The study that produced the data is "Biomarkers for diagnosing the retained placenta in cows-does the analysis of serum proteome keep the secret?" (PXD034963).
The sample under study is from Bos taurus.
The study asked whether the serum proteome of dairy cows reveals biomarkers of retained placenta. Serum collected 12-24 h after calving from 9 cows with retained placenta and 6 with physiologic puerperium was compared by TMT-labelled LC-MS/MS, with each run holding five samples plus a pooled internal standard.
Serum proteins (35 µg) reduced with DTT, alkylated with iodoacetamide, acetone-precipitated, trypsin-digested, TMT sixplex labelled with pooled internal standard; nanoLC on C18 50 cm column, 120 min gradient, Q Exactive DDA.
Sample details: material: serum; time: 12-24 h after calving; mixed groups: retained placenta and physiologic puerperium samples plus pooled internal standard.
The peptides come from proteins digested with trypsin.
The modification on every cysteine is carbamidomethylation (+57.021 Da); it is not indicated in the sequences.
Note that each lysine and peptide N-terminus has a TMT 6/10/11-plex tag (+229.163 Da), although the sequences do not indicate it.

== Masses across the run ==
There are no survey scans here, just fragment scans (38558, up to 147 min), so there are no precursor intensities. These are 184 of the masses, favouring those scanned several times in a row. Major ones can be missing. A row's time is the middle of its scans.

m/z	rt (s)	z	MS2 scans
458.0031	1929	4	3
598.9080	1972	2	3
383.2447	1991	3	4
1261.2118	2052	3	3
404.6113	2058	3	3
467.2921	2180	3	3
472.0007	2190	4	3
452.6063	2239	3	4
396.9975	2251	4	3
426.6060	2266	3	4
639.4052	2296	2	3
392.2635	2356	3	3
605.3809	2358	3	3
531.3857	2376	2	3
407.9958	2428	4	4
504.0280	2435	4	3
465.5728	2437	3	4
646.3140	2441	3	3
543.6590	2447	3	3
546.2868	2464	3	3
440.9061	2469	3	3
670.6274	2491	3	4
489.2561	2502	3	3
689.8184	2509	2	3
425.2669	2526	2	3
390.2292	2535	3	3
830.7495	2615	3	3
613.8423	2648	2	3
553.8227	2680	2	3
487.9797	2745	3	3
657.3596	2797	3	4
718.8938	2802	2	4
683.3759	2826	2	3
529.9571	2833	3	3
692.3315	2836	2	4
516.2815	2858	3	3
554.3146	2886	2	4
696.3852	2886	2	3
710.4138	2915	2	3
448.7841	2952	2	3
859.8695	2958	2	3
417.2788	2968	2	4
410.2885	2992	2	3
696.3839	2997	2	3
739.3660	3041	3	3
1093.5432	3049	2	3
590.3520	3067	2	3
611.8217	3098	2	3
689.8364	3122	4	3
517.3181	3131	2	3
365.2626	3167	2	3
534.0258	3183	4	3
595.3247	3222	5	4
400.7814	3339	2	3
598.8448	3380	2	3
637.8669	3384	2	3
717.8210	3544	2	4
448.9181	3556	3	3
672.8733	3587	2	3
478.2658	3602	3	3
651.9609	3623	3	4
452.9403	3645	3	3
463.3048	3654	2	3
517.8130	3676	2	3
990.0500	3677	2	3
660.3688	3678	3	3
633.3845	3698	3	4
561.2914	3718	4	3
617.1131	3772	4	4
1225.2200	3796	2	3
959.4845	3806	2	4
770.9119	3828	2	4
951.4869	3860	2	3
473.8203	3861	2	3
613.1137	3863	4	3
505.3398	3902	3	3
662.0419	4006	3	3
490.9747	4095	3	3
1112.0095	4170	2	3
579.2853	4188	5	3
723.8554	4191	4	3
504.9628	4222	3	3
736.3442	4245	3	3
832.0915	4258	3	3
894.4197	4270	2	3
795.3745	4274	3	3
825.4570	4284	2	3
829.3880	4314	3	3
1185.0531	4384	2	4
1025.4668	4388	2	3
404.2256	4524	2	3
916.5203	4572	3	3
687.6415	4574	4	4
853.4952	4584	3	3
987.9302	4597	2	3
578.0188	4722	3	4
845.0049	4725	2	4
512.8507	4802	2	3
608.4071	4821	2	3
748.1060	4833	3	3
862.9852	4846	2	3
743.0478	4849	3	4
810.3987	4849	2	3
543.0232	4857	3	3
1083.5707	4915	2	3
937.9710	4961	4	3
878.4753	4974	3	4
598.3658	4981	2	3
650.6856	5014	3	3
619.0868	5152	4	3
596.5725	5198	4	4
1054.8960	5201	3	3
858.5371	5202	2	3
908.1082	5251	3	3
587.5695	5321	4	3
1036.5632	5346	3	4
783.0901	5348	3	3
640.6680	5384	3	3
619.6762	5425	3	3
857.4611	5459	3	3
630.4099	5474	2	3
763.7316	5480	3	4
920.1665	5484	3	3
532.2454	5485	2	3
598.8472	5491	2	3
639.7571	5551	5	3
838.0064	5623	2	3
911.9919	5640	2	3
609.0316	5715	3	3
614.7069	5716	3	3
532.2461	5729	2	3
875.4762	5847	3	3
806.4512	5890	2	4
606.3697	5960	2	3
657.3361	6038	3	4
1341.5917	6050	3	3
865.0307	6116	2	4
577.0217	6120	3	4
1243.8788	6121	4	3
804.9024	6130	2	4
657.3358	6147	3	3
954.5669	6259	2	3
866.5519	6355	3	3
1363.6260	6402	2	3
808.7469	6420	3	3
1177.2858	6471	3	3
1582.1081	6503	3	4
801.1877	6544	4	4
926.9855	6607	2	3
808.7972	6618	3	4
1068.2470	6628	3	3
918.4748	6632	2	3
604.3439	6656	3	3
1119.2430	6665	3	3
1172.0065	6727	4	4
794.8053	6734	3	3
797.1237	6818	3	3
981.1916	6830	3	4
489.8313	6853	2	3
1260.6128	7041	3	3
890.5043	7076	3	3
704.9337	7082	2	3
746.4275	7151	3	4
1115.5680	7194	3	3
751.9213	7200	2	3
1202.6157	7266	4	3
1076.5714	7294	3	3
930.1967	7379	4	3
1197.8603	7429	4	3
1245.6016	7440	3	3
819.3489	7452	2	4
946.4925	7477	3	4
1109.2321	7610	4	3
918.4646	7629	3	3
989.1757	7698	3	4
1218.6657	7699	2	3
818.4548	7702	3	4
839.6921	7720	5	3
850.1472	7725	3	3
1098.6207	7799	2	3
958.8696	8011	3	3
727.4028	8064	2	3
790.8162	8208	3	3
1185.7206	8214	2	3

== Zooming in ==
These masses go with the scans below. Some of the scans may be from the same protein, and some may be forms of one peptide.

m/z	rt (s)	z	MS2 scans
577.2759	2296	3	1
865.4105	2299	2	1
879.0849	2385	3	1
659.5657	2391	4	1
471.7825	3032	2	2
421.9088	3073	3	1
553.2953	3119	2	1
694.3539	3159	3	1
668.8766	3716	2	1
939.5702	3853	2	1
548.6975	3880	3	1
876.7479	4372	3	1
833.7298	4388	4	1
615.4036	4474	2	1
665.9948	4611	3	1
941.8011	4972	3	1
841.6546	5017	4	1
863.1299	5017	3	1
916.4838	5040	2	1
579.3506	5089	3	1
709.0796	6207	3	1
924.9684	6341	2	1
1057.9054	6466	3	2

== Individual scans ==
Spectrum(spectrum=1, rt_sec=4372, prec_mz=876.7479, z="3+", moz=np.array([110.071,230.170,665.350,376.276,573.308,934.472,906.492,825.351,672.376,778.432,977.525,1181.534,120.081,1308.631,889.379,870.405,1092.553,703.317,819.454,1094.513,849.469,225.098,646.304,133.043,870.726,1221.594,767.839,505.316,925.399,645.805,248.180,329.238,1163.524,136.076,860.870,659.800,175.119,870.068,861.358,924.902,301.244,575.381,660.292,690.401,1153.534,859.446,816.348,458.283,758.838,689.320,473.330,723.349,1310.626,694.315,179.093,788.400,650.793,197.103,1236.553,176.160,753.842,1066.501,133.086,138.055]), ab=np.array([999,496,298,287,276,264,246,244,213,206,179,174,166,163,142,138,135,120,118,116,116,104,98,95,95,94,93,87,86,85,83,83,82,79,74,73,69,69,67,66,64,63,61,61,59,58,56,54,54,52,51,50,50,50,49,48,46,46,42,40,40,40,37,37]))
Peptide candidates:
- VEDVFDCSHSEDAGAICEK isolated at M+2 (firm, 99%)
Source protein: CD5 molecule like (CD5L, A6QNW7)
Assigned peaks:
- 376.276: y1
- 505.316: y2
- 665.350: y3
- 778.432: y4
- 849.469: y5
- 906.492: y6
- 977.525: y7
- 1092.553: y8
- 1221.594: y9
- 1308.631: y10
- 723.349: y11²⁺
- 329.238: b1
- 458.283: b2
- 573.308: b3
- 672.376: b4
- 934.472: b6
- 1094.513: b7
- 1181.534: b8
- 659.800: b9²⁺
- 703.317: b10²⁺
- 767.839: b11²⁺
- 825.351: b12²⁺
- 860.870: b13²⁺
- 889.379: b14²⁺
- 924.902: b15²⁺
- 646.304: y10-NH3²⁺
- 1163.524: b8-H2O
- 650.793: b9-H2O²⁺
- 694.315: b10-H2O²⁺
- 758.838: b11-H2O²⁺
- 816.348: b12-H2O²⁺
- 301.244: a1
- 1066.501: a7
- 1153.534: a8
- 870.068: p-H2O³⁺
- 870.405: p-NH3³⁺
- 197.103: internal SH-CO
- 225.098: internal SH
- 110.071: immonium H
- 120.081: immonium F
- 133.043: immonium C(cam)
- 230.170: cleaved tag
- 925.399: b15²⁺ 13C

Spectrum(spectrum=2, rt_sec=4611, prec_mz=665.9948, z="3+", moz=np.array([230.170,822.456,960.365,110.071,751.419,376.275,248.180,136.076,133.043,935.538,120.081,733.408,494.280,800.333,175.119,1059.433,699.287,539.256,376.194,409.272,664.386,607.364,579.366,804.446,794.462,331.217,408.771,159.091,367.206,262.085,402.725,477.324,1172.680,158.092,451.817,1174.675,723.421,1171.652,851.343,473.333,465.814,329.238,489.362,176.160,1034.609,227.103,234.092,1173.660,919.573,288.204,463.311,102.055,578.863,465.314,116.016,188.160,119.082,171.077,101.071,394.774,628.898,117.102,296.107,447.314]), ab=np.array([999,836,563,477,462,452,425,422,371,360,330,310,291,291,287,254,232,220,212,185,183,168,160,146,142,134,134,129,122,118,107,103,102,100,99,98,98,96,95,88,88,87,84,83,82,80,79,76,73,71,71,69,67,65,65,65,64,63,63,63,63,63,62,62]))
Peptide candidates:
- TYLGSALVCTCYGGSR isolated at M+2 (firm, 99%)
Source protein: Fibronectin (FN1, P07589)
Assigned peaks:
- 175.119: y1
- 376.194: y4
- 539.256: y5
- 699.287: y6
- 800.333: y7
- 960.365: y8
- 1059.433: y9
- 331.217: b1
- 494.280: b2
- 607.364: b3
- 664.386: b4
- 751.419: b5
- 822.456: b6
- 935.538: b7
- 1034.609: b8
- 158.092: y1-NH3
- 733.408: b5-H2O
- 804.446: b6-H2O
- 579.366: a3
- 723.421: a5
- 794.462: a6
- 234.092: internal CT-CO
- 262.085: internal CT
- 133.043: immonium C(cam)
- 136.076: immonium Y
- 230.170: cleaved tag

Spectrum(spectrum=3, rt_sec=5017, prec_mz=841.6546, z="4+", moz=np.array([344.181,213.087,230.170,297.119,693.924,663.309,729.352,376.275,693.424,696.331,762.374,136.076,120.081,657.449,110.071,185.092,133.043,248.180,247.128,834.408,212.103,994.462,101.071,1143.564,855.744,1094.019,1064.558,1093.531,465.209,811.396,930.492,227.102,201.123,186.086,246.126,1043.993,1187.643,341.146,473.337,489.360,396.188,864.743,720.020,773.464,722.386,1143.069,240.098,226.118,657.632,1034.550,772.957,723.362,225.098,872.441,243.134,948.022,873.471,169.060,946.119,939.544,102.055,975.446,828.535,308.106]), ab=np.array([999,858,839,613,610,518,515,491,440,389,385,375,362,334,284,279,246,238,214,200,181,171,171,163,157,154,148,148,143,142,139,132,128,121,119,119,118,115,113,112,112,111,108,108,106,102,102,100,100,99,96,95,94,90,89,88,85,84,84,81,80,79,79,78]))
Peptide candidates:
- SWGYHDCNHKEDVVVFCLEGQPDI isolated at M+1 (fair, 65%)
Source protein: CD5 molecule like (CD5L, A6QNW7), if the peptide is right
Assigned peaks:
- 247.128: y2
- 344.181: y3
- 723.362: b4
- 975.446: b6
- 994.462: b12²⁺
- 663.309: b12³⁺
- 1043.993: b13²⁺
- 696.331: b13³⁺
- 1093.531: b14²⁺
- 729.352: b14³⁺
- 1143.069: b15²⁺
- 762.374: b15³⁺
- 811.396: b16³⁺
- 864.743: b17³⁺
- 341.146: internal QPD
- 101.071: immonium Q
- 102.055: immonium E
- 110.071: immonium H
- 120.081: immonium F
- 133.043: immonium C(cam)
- 136.076: immonium Y
- 230.170: cleaved tag
- 1143.564: b15²⁺ 13C

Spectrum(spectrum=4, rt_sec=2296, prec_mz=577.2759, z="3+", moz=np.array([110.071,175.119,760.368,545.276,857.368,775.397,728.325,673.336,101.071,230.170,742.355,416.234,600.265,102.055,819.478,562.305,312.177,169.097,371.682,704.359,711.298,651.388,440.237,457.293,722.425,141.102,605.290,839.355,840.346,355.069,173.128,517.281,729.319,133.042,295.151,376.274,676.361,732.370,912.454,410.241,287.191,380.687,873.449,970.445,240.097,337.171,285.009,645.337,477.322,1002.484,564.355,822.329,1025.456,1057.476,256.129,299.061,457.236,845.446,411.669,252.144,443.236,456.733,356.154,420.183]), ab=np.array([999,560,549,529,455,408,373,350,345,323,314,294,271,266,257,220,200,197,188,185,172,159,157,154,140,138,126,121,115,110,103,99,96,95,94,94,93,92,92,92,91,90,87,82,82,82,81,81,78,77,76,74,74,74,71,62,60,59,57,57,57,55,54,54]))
Peptide candidates:
- GEEQSLEQCQHR (firm, 99%)
Source protein: CD5 molecule like (CD5L, A6QNW7)
Assigned peaks:
- 175.119: y1
- 312.177: y2
- 440.237: y3
- 600.265: y4
- 728.325: y5
- 857.368: y6
- 970.445: y7
- 1057.476: y8
- 287.191: b1
- 416.234: b2
- 545.276: b3
- 673.336: b4
- 760.368: b5
- 873.449: b6
- 1002.484: b7
- 295.151: y2-NH3
- 711.298: y5-NH3
- 356.154: y5-NH3²⁺
- 839.355: y6-H2O
- 840.346: y6-NH3
- 420.183: y6-H2O²⁺
- 742.355: b5-H2O
- 517.281: a3
- 645.337: a4
- 732.370: a5
- 101.071: immonium Q
- 102.055: immonium E
- 110.071: immonium H
- 133.042: immonium C(cam)
- 230.170: cleaved tag

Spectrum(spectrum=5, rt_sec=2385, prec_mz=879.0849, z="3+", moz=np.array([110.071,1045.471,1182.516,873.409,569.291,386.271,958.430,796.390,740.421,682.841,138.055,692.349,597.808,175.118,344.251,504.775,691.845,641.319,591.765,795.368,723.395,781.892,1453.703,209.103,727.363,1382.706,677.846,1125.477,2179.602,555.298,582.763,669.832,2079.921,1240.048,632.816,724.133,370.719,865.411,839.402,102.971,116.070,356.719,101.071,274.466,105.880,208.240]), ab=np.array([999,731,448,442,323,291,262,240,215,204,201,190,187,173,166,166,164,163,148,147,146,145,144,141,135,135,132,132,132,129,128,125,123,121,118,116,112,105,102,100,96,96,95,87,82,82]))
Peptide candidates:
- RPGAEPGNEGSTAHSYNQYSQR (firm, 99%)
Source protein: Fibronectin (FN1, P07589)
Assigned peaks:
- 175.118: y1
- 795.368: y6
- 958.430: y7
- 1045.471: y8
- 1182.516: y9
- 591.765: y9²⁺
- 1125.477: y21²⁺
- 386.271: b1
- 740.421: b5
- 370.719: b5²⁺
- 504.775: b8²⁺
- 569.291: b9²⁺
- 597.808: b10²⁺
- 641.319: b11²⁺
- 1382.706: b12
- 691.845: b12²⁺
- 1453.703: b13
- 727.363: b13²⁺
- 839.402: b15²⁺
- 582.763: y9-H2O²⁺
- 723.395: b5-NH3
- 632.816: b11-NH3²⁺
- 682.841: b12-H2O²⁺
- 873.409: p-NH3³⁺
- 209.103: internal AH
- 101.071: immonium Q
- 110.071: immonium H
- 692.349: b12²⁺ 13C

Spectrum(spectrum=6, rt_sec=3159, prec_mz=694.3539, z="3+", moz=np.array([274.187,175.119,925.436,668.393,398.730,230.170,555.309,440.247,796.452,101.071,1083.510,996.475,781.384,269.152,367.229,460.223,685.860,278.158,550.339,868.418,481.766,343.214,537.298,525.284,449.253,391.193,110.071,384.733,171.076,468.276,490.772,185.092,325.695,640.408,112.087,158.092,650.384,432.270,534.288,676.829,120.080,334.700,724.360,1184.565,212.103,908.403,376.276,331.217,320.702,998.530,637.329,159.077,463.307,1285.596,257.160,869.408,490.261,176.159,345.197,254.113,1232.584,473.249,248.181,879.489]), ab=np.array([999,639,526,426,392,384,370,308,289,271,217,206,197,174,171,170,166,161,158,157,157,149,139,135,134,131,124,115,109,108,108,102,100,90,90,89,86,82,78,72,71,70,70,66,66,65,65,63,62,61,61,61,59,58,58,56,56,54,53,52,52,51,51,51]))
Peptide candidates:
- HTSLQTTSAGSGSFTDVR (firm, 99%)
Source protein: Fibronectin (FN1, P07589)
Assigned peaks:
- 175.119: y1
- 274.187: y2
- 490.261: y4
- 637.329: y5
- 724.360: y6
- 781.384: y7
- 391.193: y7²⁺
- 868.418: y8
- 925.436: y9
- 996.475: y10
- 1083.510: y11
- 1285.596: y13
- 367.229: b1
- 468.276: b2
- 555.309: b3
- 278.158: b3²⁺
- 668.393: b4
- 334.700: b4²⁺
- 796.452: b5
- 398.730: b5²⁺
- 449.253: b6²⁺
- 158.092: y1-NH3
- 257.160: y2-NH3
- 908.403: y9-NH3
- 537.298: b3-H2O
- 269.152: b3-H2O²⁺
- 650.384: b4-H2O
- 325.695: b4-H2O²⁺
- 879.489: b6-H2O
- 440.247: b6-H2O²⁺
- 490.772: b7-H2O²⁺
- 534.288: b8-H2O²⁺
- 159.077: internal SA
- 101.071: immonium Q
- 110.071: immonium H
- 112.087: immonium R-NH3
- 120.080: immonium F
- 230.170: cleaved tag

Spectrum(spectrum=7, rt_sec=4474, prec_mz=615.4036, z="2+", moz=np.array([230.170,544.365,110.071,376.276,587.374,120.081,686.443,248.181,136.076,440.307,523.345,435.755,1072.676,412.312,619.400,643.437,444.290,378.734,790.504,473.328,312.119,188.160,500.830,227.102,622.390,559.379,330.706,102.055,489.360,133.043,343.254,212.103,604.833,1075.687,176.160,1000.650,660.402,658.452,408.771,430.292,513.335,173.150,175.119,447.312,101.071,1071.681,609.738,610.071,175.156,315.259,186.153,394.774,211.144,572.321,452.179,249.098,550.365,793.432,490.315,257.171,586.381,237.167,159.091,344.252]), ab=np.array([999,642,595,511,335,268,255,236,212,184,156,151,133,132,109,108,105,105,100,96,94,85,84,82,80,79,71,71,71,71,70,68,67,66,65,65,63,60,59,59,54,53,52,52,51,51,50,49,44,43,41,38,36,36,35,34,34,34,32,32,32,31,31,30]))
Peptide candidates:
- PIFVPAK (firm, 98%)
Source protein: CD5 molecule like (CD5L, A6QNW7)
Assigned peaks:
- 376.276: y1
- 447.312: y2
- 544.365: y3
- 643.437: y4
- 790.504: y5
- 440.307: b2
- 587.374: b3
- 686.443: b4
- 412.312: a2
- 559.379: a3
- 658.452: a4
- 120.081: immonium F
- 230.170: cleaved tag

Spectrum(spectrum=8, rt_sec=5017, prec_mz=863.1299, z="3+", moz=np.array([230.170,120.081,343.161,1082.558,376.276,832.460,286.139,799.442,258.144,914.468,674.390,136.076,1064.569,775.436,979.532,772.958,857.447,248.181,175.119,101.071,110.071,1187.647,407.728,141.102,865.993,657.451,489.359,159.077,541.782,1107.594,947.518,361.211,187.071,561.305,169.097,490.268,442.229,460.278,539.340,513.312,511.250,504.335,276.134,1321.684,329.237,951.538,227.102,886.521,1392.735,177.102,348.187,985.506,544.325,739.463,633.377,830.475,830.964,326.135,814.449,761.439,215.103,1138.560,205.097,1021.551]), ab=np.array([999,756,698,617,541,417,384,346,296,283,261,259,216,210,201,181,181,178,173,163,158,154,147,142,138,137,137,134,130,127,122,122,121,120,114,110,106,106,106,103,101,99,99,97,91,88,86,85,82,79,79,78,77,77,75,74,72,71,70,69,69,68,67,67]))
Peptide candidates:
- TETITGFQVDAIPAN(+0.98)GQTPIQR (good, 90%)
Source protein: Fibronectin (FN1, P07589)
Assigned peaks:
- 175.119: y1
- 513.312: y4
- 799.442: y7
- 914.468: y8
- 985.506: y9
- 1082.558: y10
- 541.782: y10²⁺
- 1064.569: y20²⁺
- 561.305: b3
- 674.390: b4
- 775.436: b5
- 832.460: b6
- 979.532: b7
- 1107.594: b8
- 1321.684: b10
- 1392.735: b11
- 814.449: b6-H2O
- 951.538: a7
- 857.447: p-NH3³⁺
- 286.139: internal VDA
- 343.161: internal QVD
- 101.071: immonium Q
- 120.081: immonium F
- 230.170: cleaved tag

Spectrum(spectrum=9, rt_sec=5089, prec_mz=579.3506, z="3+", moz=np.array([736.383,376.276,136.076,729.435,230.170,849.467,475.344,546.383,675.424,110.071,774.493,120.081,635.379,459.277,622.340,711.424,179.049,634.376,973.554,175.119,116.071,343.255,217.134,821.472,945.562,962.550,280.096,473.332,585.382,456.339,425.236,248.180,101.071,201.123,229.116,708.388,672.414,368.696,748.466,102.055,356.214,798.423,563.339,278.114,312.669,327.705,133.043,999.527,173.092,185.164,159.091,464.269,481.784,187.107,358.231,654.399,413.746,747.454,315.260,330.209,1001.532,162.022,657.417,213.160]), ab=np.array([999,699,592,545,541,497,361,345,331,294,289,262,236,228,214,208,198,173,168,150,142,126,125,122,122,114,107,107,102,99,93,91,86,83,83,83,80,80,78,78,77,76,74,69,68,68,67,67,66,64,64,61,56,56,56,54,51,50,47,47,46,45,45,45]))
Peptide candidates:
- GATYNIIVEAVK (firm, 99%)
Source protein: Fibronectin (FN1, P07589)
Assigned peaks:
- 376.276: y1
- 475.344: y2
- 546.383: y3
- 675.424: y4
- 774.493: y5
- 358.231: b2
- 459.277: b3
- 622.340: b4
- 736.383: b5
- 849.467: b6
- 962.550: b7
- 657.417: y4-H2O
- 708.388: a5
- 821.472: a6
- 173.092: internal AT
- 185.164: internal IV-CO
- 201.123: internal VE-CO
- 213.160: internal IV
- 229.116: internal VE
- 278.114: internal YN
- 102.055: immonium E
- 136.076: immonium Y
- 230.170: cleaved tag

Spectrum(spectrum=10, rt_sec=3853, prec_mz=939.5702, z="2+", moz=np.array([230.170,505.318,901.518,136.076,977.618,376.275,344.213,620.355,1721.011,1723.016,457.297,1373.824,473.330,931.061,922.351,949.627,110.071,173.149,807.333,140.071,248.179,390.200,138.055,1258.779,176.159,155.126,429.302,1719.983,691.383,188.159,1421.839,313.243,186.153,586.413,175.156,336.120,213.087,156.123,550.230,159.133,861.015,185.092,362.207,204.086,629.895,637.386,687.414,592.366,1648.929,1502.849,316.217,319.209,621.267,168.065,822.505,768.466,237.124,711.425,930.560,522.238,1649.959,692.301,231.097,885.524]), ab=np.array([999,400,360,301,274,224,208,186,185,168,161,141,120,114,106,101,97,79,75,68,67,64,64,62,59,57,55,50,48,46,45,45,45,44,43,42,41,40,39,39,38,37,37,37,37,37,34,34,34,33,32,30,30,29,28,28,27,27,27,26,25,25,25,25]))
Peptide candidates:
- NLYKPLADEK (firm, 99%)
Source protein: CD5 molecule like (CD5L, A6QNW7)
Assigned peaks:
- 376.275: y1
- 505.318: y2
- 691.383: y4
- 901.518: y6
- 1421.839: y8
- 711.425: y8²⁺
- 344.213: b1
- 457.297: b2
- 620.355: b3
- 977.618: b4
- 629.895: b7²⁺
- 1373.824: b8
- 687.414: b8²⁺
- 1502.849: b9
- 316.217: a1
- 429.302: a2
- 592.366: a3
- 949.627: a4
- 930.560: p-H2O²⁺
- 931.061: p-NH3²⁺
- 136.076: immonium Y
- 230.170: cleaved tag

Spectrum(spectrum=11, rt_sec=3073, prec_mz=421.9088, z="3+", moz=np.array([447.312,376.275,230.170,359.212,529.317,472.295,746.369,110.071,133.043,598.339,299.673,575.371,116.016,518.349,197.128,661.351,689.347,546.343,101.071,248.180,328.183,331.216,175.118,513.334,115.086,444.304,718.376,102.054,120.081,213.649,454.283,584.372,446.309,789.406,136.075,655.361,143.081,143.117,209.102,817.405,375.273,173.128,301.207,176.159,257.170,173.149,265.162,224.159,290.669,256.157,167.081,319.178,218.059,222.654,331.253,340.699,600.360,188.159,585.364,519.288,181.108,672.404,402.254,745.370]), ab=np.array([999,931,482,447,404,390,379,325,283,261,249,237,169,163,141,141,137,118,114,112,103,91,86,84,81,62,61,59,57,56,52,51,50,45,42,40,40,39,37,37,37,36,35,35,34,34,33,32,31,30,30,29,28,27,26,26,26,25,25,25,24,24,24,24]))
Peptide candidates:
- ELGCGAAK (firm, 99%)
Source protein: CD5 molecule like (CD5L, A6QNW7)
Assigned peaks:
- 376.275: y1
- 447.312: y2
- 224.159: y2²⁺
- 518.349: y3
- 575.371: y4
- 359.212: b1
- 472.295: b2
- 529.317: b3
- 689.347: b4
- 746.369: b5
- 817.405: b6
- 718.376: y5-NH3
- 454.283: b2-H2O
- 331.216: a1
- 444.304: a2
- 661.351: a4
- 789.406: a6
- 115.086: internal AA-CO
- 143.081: internal AA
- 218.059: internal GC
- 102.054: immonium E
- 133.043: immonium C(cam)
- 230.170: cleaved tag

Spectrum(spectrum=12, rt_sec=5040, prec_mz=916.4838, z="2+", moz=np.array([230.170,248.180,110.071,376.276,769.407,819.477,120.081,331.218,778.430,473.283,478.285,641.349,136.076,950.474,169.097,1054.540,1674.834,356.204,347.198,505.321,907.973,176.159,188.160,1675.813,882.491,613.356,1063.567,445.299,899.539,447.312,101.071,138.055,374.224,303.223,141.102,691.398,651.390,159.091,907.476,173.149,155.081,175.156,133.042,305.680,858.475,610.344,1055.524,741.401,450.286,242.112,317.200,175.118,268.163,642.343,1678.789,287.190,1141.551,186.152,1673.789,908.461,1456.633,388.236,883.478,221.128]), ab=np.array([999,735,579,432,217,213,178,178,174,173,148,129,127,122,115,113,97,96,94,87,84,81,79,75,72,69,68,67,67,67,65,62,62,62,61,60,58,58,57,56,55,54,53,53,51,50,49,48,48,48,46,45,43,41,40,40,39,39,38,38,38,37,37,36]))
Peptide candidates:
- TFYQIGDSWEK (firm, 99%)
Source protein: Fibronectin (FN1, P07589)
Assigned peaks:
- 376.276: y1
- 505.321: y2
- 691.398: y3
- 778.430: y4
- 950.474: y6
- 1063.567: y7
- 331.218: b1
- 478.285: b2
- 641.349: b3
- 769.407: b4
- 882.491: b5
- 1054.540: b7
- 303.223: a1
- 613.356: a3
- 907.476: p-H2O²⁺
- 907.973: p-NH3²⁺
- 101.071: immonium Q
- 120.081: immonium F
- 136.076: immonium Y
- 159.091: immonium W
- 230.170: cleaved tag

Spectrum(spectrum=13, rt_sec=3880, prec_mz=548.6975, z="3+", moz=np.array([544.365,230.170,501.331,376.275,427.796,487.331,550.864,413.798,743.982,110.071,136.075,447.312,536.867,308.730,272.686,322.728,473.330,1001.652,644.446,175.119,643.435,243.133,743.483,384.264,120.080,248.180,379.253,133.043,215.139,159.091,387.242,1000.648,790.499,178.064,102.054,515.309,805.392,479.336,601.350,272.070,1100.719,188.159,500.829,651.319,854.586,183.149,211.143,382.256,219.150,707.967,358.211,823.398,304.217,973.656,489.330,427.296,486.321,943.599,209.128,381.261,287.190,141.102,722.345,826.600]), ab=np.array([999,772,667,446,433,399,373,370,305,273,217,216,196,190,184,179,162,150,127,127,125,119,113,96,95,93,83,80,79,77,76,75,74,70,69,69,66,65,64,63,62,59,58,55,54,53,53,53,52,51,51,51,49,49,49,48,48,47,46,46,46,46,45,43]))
Against scan 7, the neutral mass is about 414.28 Da heavier. Recurring here: scan 7's y1, y2, y3, y4 and y5. Moved by the same mass: scan 7's b2 to 854.586 (b4 here), b3 to 1001.652 (b5 here), b4 to 1100.719 (b6 here).
Peptide candidates:
- GKPIFVPAK (firm, 99%)
Source protein: CD5 molecule like (CD5L, A6QNW7)
Assigned peaks:
- 376.275: y1
- 447.312: y2
- 544.365: y3
- 272.686: y3²⁺
- 643.435: y4
- 790.499: y5
- 287.190: b1
- 644.446: b2
- 322.728: b2²⁺
- 854.586: b4
- 427.796: b4²⁺
- 1001.652: b5
- 501.331: b5²⁺
- 1100.719: b6
- 550.864: b6²⁺
- 387.242: y5-NH3²⁺
- 973.656: a5
- 183.149: internal PI-CO
- 211.143: internal PI
- 358.211: internal PIF
- 120.080: immonium F
- 230.170: cleaved tag

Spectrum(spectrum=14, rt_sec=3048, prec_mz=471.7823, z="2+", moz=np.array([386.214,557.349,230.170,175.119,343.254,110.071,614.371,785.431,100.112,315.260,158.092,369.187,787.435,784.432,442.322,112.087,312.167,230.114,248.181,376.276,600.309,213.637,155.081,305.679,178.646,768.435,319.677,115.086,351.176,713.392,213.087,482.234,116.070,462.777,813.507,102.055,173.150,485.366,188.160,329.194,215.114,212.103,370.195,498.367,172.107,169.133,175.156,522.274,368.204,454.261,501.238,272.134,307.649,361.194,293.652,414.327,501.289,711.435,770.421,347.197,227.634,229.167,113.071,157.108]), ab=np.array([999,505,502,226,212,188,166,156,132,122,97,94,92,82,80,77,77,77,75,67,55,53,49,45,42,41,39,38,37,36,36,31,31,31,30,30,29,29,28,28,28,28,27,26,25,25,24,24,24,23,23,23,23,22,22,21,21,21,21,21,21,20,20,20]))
Peptide candidates:
- LVDGPGR (firm, 99%)
Source protein: CD5 molecule like (CD5L, A6QNW7)
Assigned peaks:
- 175.119: y1
- 329.194: y3
- 386.214: y4
- 501.238: y5
- 600.309: y6
- 343.254: b1
- 442.322: b2
- 557.349: b3
- 614.371: b4
- 157.108: y1-H2O
- 158.092: y1-NH3
- 215.114: y2-NH3
- 312.167: y3-NH3
- 368.204: y4-H2O
- 369.187: y4-NH3
- 315.260: a1
- 414.327: a2
- 462.777: p-H2O²⁺
- 155.081: internal GP
- 212.103: internal GPG
- 112.087: immonium R-NH3
- 230.170: cleaved tag

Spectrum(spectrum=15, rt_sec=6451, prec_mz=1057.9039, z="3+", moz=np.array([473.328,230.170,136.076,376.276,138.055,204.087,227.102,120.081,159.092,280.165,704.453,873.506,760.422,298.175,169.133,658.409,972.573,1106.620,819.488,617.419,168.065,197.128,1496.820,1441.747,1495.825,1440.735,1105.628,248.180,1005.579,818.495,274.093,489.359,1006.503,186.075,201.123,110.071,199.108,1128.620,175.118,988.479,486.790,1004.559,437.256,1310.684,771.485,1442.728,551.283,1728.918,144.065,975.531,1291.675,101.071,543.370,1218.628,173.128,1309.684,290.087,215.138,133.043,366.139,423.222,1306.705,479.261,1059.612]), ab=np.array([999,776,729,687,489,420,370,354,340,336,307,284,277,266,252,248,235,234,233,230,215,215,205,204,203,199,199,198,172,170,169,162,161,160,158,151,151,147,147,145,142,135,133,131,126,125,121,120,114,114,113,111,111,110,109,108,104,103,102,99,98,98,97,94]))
Peptide candidates:
- EVTSESGSIVVSGLTPGVEYVYTISVLR isolated at M+1 (tentative, 50%)
Source protein: Fibronectin (FN1, P07589), if the peptide is right
Assigned peaks:
- 175.118: y1
- 1495.825: y13
- 1306.705: y25²⁺
- 1006.503: b8
- 1218.628: b10
- 988.479: b8-H2O
- 136.076: immonium Y
- 230.170: cleaved tag
- 1496.820: y13 13C

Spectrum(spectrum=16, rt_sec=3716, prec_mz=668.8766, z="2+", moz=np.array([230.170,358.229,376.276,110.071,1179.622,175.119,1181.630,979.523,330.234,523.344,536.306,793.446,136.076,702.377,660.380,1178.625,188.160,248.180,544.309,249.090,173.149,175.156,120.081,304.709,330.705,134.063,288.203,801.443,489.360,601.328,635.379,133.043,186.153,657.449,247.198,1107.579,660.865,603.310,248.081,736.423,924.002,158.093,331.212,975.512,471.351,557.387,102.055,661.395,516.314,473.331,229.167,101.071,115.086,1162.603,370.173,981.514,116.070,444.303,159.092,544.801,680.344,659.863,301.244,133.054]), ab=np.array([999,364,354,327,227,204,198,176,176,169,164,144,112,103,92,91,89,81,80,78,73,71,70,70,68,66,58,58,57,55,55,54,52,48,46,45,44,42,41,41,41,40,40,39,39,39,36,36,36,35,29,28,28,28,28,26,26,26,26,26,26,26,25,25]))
Peptide candidates:
- QWGTVCK (firm, 99%)
Source protein: CD5 molecule like (CD5L, A6QNW7)
Assigned peaks:
- 376.276: y1
- 536.306: y2
- 635.379: y3
- 736.423: y4
- 793.446: y5
- 979.523: y6
- 358.229: b1
- 544.309: b2
- 601.328: b3
- 702.377: b4
- 801.443: b5
- 330.234: a1
- 516.314: a2
- 101.071: immonium Q
- 133.043: immonium C(cam)
- 159.092: immonium W
- 230.170: cleaved tag

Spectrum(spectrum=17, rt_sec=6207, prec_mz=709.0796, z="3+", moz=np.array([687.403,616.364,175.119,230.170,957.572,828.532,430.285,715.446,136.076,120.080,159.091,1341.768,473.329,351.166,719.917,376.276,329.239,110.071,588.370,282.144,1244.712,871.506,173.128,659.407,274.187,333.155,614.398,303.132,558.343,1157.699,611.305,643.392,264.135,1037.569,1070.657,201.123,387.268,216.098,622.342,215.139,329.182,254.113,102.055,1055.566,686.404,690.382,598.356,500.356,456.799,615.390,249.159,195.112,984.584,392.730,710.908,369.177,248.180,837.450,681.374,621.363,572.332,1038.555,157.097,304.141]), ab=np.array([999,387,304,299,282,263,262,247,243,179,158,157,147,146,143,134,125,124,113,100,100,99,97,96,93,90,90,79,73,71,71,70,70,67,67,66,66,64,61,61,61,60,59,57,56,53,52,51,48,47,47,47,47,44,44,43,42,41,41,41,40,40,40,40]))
Peptide candidates:
- VTWAPPSSIELTNLLVR (firm, 99%)
Source protein: Fibronectin (FN1, P07589)
Assigned peaks:
- 175.119: y1
- 274.187: y2
- 387.268: y3
- 500.356: y4
- 614.398: y5
- 715.446: y6
- 828.532: y7
- 957.572: y8
- 1070.657: y9
- 1157.699: y10
- 1244.712: y11
- 1341.768: y12
- 719.917: y13²⁺
- 329.239: b1
- 430.285: b2
- 616.364: b3
- 687.403: b4
- 1055.566: b8
- 710.908: y13-H2O²⁺
- 598.356: b3-H2O
- 1037.569: b8-H2O
- 588.370: a3
- 659.407: a4
- 173.128: internal SI-CO
- 195.112: internal PP
- 201.123: internal SI
- 215.139: internal LT
- 216.098: internal TN
- 264.135: internal PPS-H2O
- 282.144: internal PPS
- 329.182: internal LTN
- 369.177: internal PPSS
- 611.305: internal PPSSIE
- 102.055: immonium E
- 159.091: immonium W
- 230.170: cleaved tag

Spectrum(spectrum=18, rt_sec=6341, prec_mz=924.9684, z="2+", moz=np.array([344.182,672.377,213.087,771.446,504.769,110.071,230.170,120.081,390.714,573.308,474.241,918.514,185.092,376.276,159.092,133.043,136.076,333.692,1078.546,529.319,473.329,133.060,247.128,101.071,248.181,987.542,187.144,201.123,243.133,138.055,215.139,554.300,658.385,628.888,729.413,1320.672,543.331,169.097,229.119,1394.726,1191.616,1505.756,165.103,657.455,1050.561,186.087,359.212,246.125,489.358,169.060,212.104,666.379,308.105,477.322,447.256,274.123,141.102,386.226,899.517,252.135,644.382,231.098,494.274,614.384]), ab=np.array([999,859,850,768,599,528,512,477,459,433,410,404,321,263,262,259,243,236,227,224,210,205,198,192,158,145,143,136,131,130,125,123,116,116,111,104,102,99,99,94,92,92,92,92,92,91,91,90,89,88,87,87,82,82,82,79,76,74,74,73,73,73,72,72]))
Peptide candidates:
- EDVVVFCLEGQPDI (firm, 99%)
Source protein: CD5 molecule like (CD5L, A6QNW7)
Assigned peaks:
- 247.128: y2
- 344.182: y3
- 359.212: b1
- 474.241: b2
- 573.308: b3
- 672.377: b4
- 771.446: b5
- 918.514: b6
- 1078.546: b7
- 1320.672: b9
- 1505.756: b11
- 229.119: y2-H2O
- 644.382: a4
- 101.071: immonium Q
- 120.081: immonium F
- 133.043: immonium C(cam)
- 230.170: cleaved tag

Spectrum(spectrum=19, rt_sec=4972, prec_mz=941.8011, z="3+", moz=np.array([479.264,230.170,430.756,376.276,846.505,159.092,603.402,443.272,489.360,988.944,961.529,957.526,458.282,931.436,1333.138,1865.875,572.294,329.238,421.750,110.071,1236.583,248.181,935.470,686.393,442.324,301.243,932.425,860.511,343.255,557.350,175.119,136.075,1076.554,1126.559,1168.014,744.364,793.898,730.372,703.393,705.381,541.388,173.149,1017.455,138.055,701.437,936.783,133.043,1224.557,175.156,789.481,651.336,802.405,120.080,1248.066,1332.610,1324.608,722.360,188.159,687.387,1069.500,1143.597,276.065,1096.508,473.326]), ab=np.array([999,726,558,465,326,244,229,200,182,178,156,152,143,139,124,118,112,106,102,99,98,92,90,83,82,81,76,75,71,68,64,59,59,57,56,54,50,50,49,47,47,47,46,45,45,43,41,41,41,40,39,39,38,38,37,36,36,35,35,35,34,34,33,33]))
Peptide candidates:
- VEVERN(+0.98)GEWGTVCDDGWNLK isolated at M+1 (good, 90%)
Source protein: CD5 molecule like (CD5L, A6QNW7)
Assigned peaks:
- 376.276: y1
- 489.360: y2
- 603.402: y3
- 789.481: y4
- 846.505: y5
- 961.529: y6
- 1076.554: y7
- 1236.583: y8
- 1865.875: y14
- 329.238: b1
- 458.282: b2
- 557.350: b3
- 686.393: b4
- 421.750: b5²⁺
- 957.526: b6
- 479.264: b6²⁺
- 1143.597: b8
- 572.294: b8²⁺
- 744.364: b11²⁺
- 793.898: b12²⁺
- 931.436: b14²⁺
- 988.944: b15²⁺
- 1017.455: b16²⁺
- 1126.559: b8-NH3
- 301.243: a1
- 935.470: p-H2O³⁺
- 276.065: internal CD
- 133.043: immonium C(cam)
- 159.092: immonium W
- 230.170: cleaved tag

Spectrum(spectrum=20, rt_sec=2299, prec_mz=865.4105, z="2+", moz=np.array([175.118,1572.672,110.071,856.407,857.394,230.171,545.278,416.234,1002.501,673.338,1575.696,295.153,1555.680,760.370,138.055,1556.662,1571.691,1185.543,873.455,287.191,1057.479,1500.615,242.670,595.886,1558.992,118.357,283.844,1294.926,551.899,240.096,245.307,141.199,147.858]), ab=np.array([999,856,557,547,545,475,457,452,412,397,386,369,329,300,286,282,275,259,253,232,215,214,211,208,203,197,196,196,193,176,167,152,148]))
The same neutral mass as scan 4, in a different charge state and at about the same time. The peaks in common include that scan's b2, b3, b4, b5, b6, b7, y1 and y8.
Peptide candidates:
- GEEQSLEQCQHR (firm, 99%)
Source protein: CD5 molecule like (CD5L, A6QNW7)
Assigned peaks:
- 175.118: y1
- 1057.479: y8
- 1185.543: y9
- 287.191: b1
- 416.234: b2
- 545.278: b3
- 673.338: b4
- 760.370: b5
- 873.455: b6
- 1002.501: b7
- 1555.680: b11
- 295.153: y2-NH3
- 856.407: p-H2O²⁺
- 110.071: immonium H
- 230.171: cleaved tag

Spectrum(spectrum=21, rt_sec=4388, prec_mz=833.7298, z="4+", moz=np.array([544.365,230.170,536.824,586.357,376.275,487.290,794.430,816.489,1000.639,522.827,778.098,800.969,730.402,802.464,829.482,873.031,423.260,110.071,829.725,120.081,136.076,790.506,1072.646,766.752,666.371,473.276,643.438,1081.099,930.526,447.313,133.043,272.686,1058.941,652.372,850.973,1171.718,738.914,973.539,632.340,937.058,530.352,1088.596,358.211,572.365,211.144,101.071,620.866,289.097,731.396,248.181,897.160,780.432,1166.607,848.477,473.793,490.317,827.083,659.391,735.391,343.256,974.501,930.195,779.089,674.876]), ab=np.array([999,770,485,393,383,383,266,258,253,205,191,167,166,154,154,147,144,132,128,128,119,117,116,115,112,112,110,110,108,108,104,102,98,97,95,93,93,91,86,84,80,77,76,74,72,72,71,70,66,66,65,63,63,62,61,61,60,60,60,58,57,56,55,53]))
Against scan 13, this peptide measures about 1687.82 Da heavier. The peaks in common include scan 13's y1, y2, y3, y3²⁺, y4 and y5.
Peptide candidates:
- KEEQVVCQQLGCGKPIFVPAK (firm, 99%)
Source protein: CD5 molecule like (CD5L, A6QNW7)
Assigned peaks:
- 376.275: y1
- 447.313: y2
- 544.365: y3
- 272.686: y3²⁺
- 643.438: y4
- 790.506: y5
- 1000.639: y7
- 816.489: y11²⁺
- 873.031: y12²⁺
- 937.058: y13²⁺
- 1081.099: y15²⁺
- 423.260: b3²⁺
- 487.290: b4²⁺
- 1072.646: b5
- 536.824: b5²⁺
- 1171.718: b6
- 586.357: b6²⁺
- 666.371: b7²⁺
- 730.402: b8²⁺
- 794.430: b9²⁺
- 850.973: b10²⁺
- 778.098: b14³⁺
- 897.160: b17³⁺
- 930.195: b18³⁺
- 829.482: p-NH3⁴⁺
- 211.144: internal PI
- 289.097: internal CQ
- 358.211: internal PIF
- 632.340: internal GCGK
- 101.071: immonium Q
- 120.081: immonium F
- 133.043: immonium C(cam)
- 230.170: cleaved tag
- 930.526: b18³⁺ 13C

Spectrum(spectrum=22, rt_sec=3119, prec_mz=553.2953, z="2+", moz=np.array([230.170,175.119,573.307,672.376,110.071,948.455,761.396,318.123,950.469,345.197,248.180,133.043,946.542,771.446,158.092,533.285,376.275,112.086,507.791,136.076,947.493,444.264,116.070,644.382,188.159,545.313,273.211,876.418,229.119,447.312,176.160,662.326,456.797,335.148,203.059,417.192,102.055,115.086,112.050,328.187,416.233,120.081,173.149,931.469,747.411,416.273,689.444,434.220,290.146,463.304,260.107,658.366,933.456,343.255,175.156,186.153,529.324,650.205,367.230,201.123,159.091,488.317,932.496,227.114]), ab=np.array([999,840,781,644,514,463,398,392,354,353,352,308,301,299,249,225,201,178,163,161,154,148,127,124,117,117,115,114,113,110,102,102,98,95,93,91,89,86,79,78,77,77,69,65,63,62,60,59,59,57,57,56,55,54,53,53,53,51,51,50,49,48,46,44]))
Peptide candidates:
- DVEVVCR (firm, 99%)
Source protein: CD5 molecule like (CD5L, A6QNW7)
Assigned peaks:
- 175.119: y1
- 335.148: y2
- 434.220: y3
- 533.285: y4
- 662.326: y5
- 761.396: y6
- 345.197: b1
- 444.264: b2
- 573.307: b3
- 672.376: b4
- 771.446: b5
- 931.469: b6
- 158.092: y1-NH3
- 318.123: y2-NH3
- 417.192: y3-NH3
- 416.273: a2
- 545.313: a3
- 644.382: a4
- 201.123: internal VE-CO
- 229.119: internal VE
- 260.107: internal VC
- 328.187: internal VEV
- 102.055: immonium E
- 112.086: immonium R-NH3
- 133.043: immonium C(cam)
- 230.170: cleaved tag

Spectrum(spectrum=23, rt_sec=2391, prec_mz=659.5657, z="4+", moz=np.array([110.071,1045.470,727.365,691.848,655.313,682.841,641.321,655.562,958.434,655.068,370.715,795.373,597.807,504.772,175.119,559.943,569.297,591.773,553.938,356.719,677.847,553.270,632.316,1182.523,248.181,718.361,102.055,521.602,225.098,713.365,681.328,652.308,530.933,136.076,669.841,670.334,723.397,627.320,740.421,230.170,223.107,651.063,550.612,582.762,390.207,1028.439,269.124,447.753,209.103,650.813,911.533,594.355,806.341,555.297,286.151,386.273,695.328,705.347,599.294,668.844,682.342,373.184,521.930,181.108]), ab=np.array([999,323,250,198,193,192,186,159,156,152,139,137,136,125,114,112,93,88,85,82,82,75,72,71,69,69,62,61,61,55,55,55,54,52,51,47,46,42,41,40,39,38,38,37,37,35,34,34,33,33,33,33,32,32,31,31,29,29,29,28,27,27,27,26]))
Same neutral mass as scan 5, in a different charge state and at about the same time. Shared peaks include that scan's b12²⁺, b13²⁺, y1, y6, y7, y8, y9 and y9²⁺.
Peptide candidates:
- RPGAEPGNEGSTAHSYNQYSQR (firm, 99%)
Source protein: Fibronectin (FN1, P07589)
Assigned peaks:
- 175.119: y1
- 390.207: y3
- 553.270: y4
- 681.328: y5
- 795.373: y6
- 958.434: y7
- 1045.470: y8
- 1182.523: y9
- 591.773: y9²⁺
- 386.273: b1
- 740.421: b5
- 370.715: b5²⁺
- 447.753: b7²⁺
- 504.772: b8²⁺
- 569.297: b9²⁺
- 597.807: b10²⁺
- 641.321: b11²⁺
- 691.848: b12²⁺
- 727.365: b13²⁺
- 530.933: b14³⁺
- 559.943: b15³⁺
- 652.308: b17³⁺
- 286.151: y2-NH3
- 373.184: y3-NH3
- 1028.439: y8-NH3
- 582.762: y9-H2O²⁺
- 594.355: b4-NH3
- 723.397: b5-NH3
- 632.316: b11-H2O²⁺
- 682.841: b12-H2O²⁺
- 718.361: b13-H2O²⁺
- 655.068: p-H2O⁴⁺
- 655.313: p-NH3⁴⁺
- 181.108: internal AH-CO
- 209.103: internal AH
- 225.098: internal HS
- 269.124: internal PGN
- 102.055: immonium E
- 110.071: immonium H
- 136.076: immonium Y
- 230.170: cleaved tag
- 655.562: p-NH3⁴⁺ 13C

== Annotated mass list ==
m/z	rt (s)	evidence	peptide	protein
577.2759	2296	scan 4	GEEQSLEQCQHR	CD5L
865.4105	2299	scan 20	GEEQSLEQCQHR	CD5L
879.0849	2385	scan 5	RPGAEPGNEGSTAHSYNQYSQR	FN1
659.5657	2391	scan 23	RPGAEPGNEGSTAHSYNQYSQR	FN1
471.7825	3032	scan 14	LVDGPGR	CD5L
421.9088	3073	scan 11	ELGCGAAK	CD5L
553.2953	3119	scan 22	DVEVVCR	CD5L
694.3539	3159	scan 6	HTSLQTTSAGSGSFTDVR	FN1
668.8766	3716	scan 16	QWGTVCK	CD5L
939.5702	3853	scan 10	NLYKPLADEK	CD5L
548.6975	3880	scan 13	GKPIFVPAK	CD5L
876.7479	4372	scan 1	VEDVFDCSHSEDAGAICEK isolated at M+2	CD5L
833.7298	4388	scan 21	KEEQVVCQQLGCGKPIFVPAK	CD5L
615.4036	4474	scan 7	PIFVPAK	CD5L
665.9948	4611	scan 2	TYLGSALVCTCYGGSR isolated at M+2	FN1
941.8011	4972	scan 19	VEVERN(+0.98)GEWGTVCDDGWNLK isolated at M+1	CD5L
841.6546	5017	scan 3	SWGYHDCNHKEDVVVFCLEGQPDI isolated at M+1 (uncertain)	CD5L, if the peptide is right
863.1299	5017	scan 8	TETITGFQVDAIPAN(+0.98)GQTPIQR	FN1
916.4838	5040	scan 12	TFYQIGDSWEK	FN1
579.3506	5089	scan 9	GATYNIIVEAVK	FN1
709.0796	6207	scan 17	VTWAPPSSIELTNLLVR	FN1
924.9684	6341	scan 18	EDVVVFCLEGQPDI	CD5L
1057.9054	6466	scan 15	EVTSESGSIVVSGLTPGVEYVYTISVLR isolated at M+1 (uncertain)	FN1, if the peptide is right

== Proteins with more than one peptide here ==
- Scans 1, 4, 7, 10, 11, 13, 14, 16, 18, 19, 20, 21 and 22: 12 peptides of CD5 molecule like (CD5L, A6QNW7). These scans cover residues 37-71, 77-86, 109-127, 239-245, 257-263, 375-395, 416-427 and 438-451 of its 451 residues. Scan 3 may belong here too.
- Scans 2, 5, 6, 8, 9, 12, 17 and 23: 7 peptides of Fibronectin (FN1, P07589). These scans cover residues 69-84, 274-291, 569-579, 1377-1393, 1930-1951, 2257-2268 and 2427-2448 of its 2478 residues. Scan 15 may belong here too.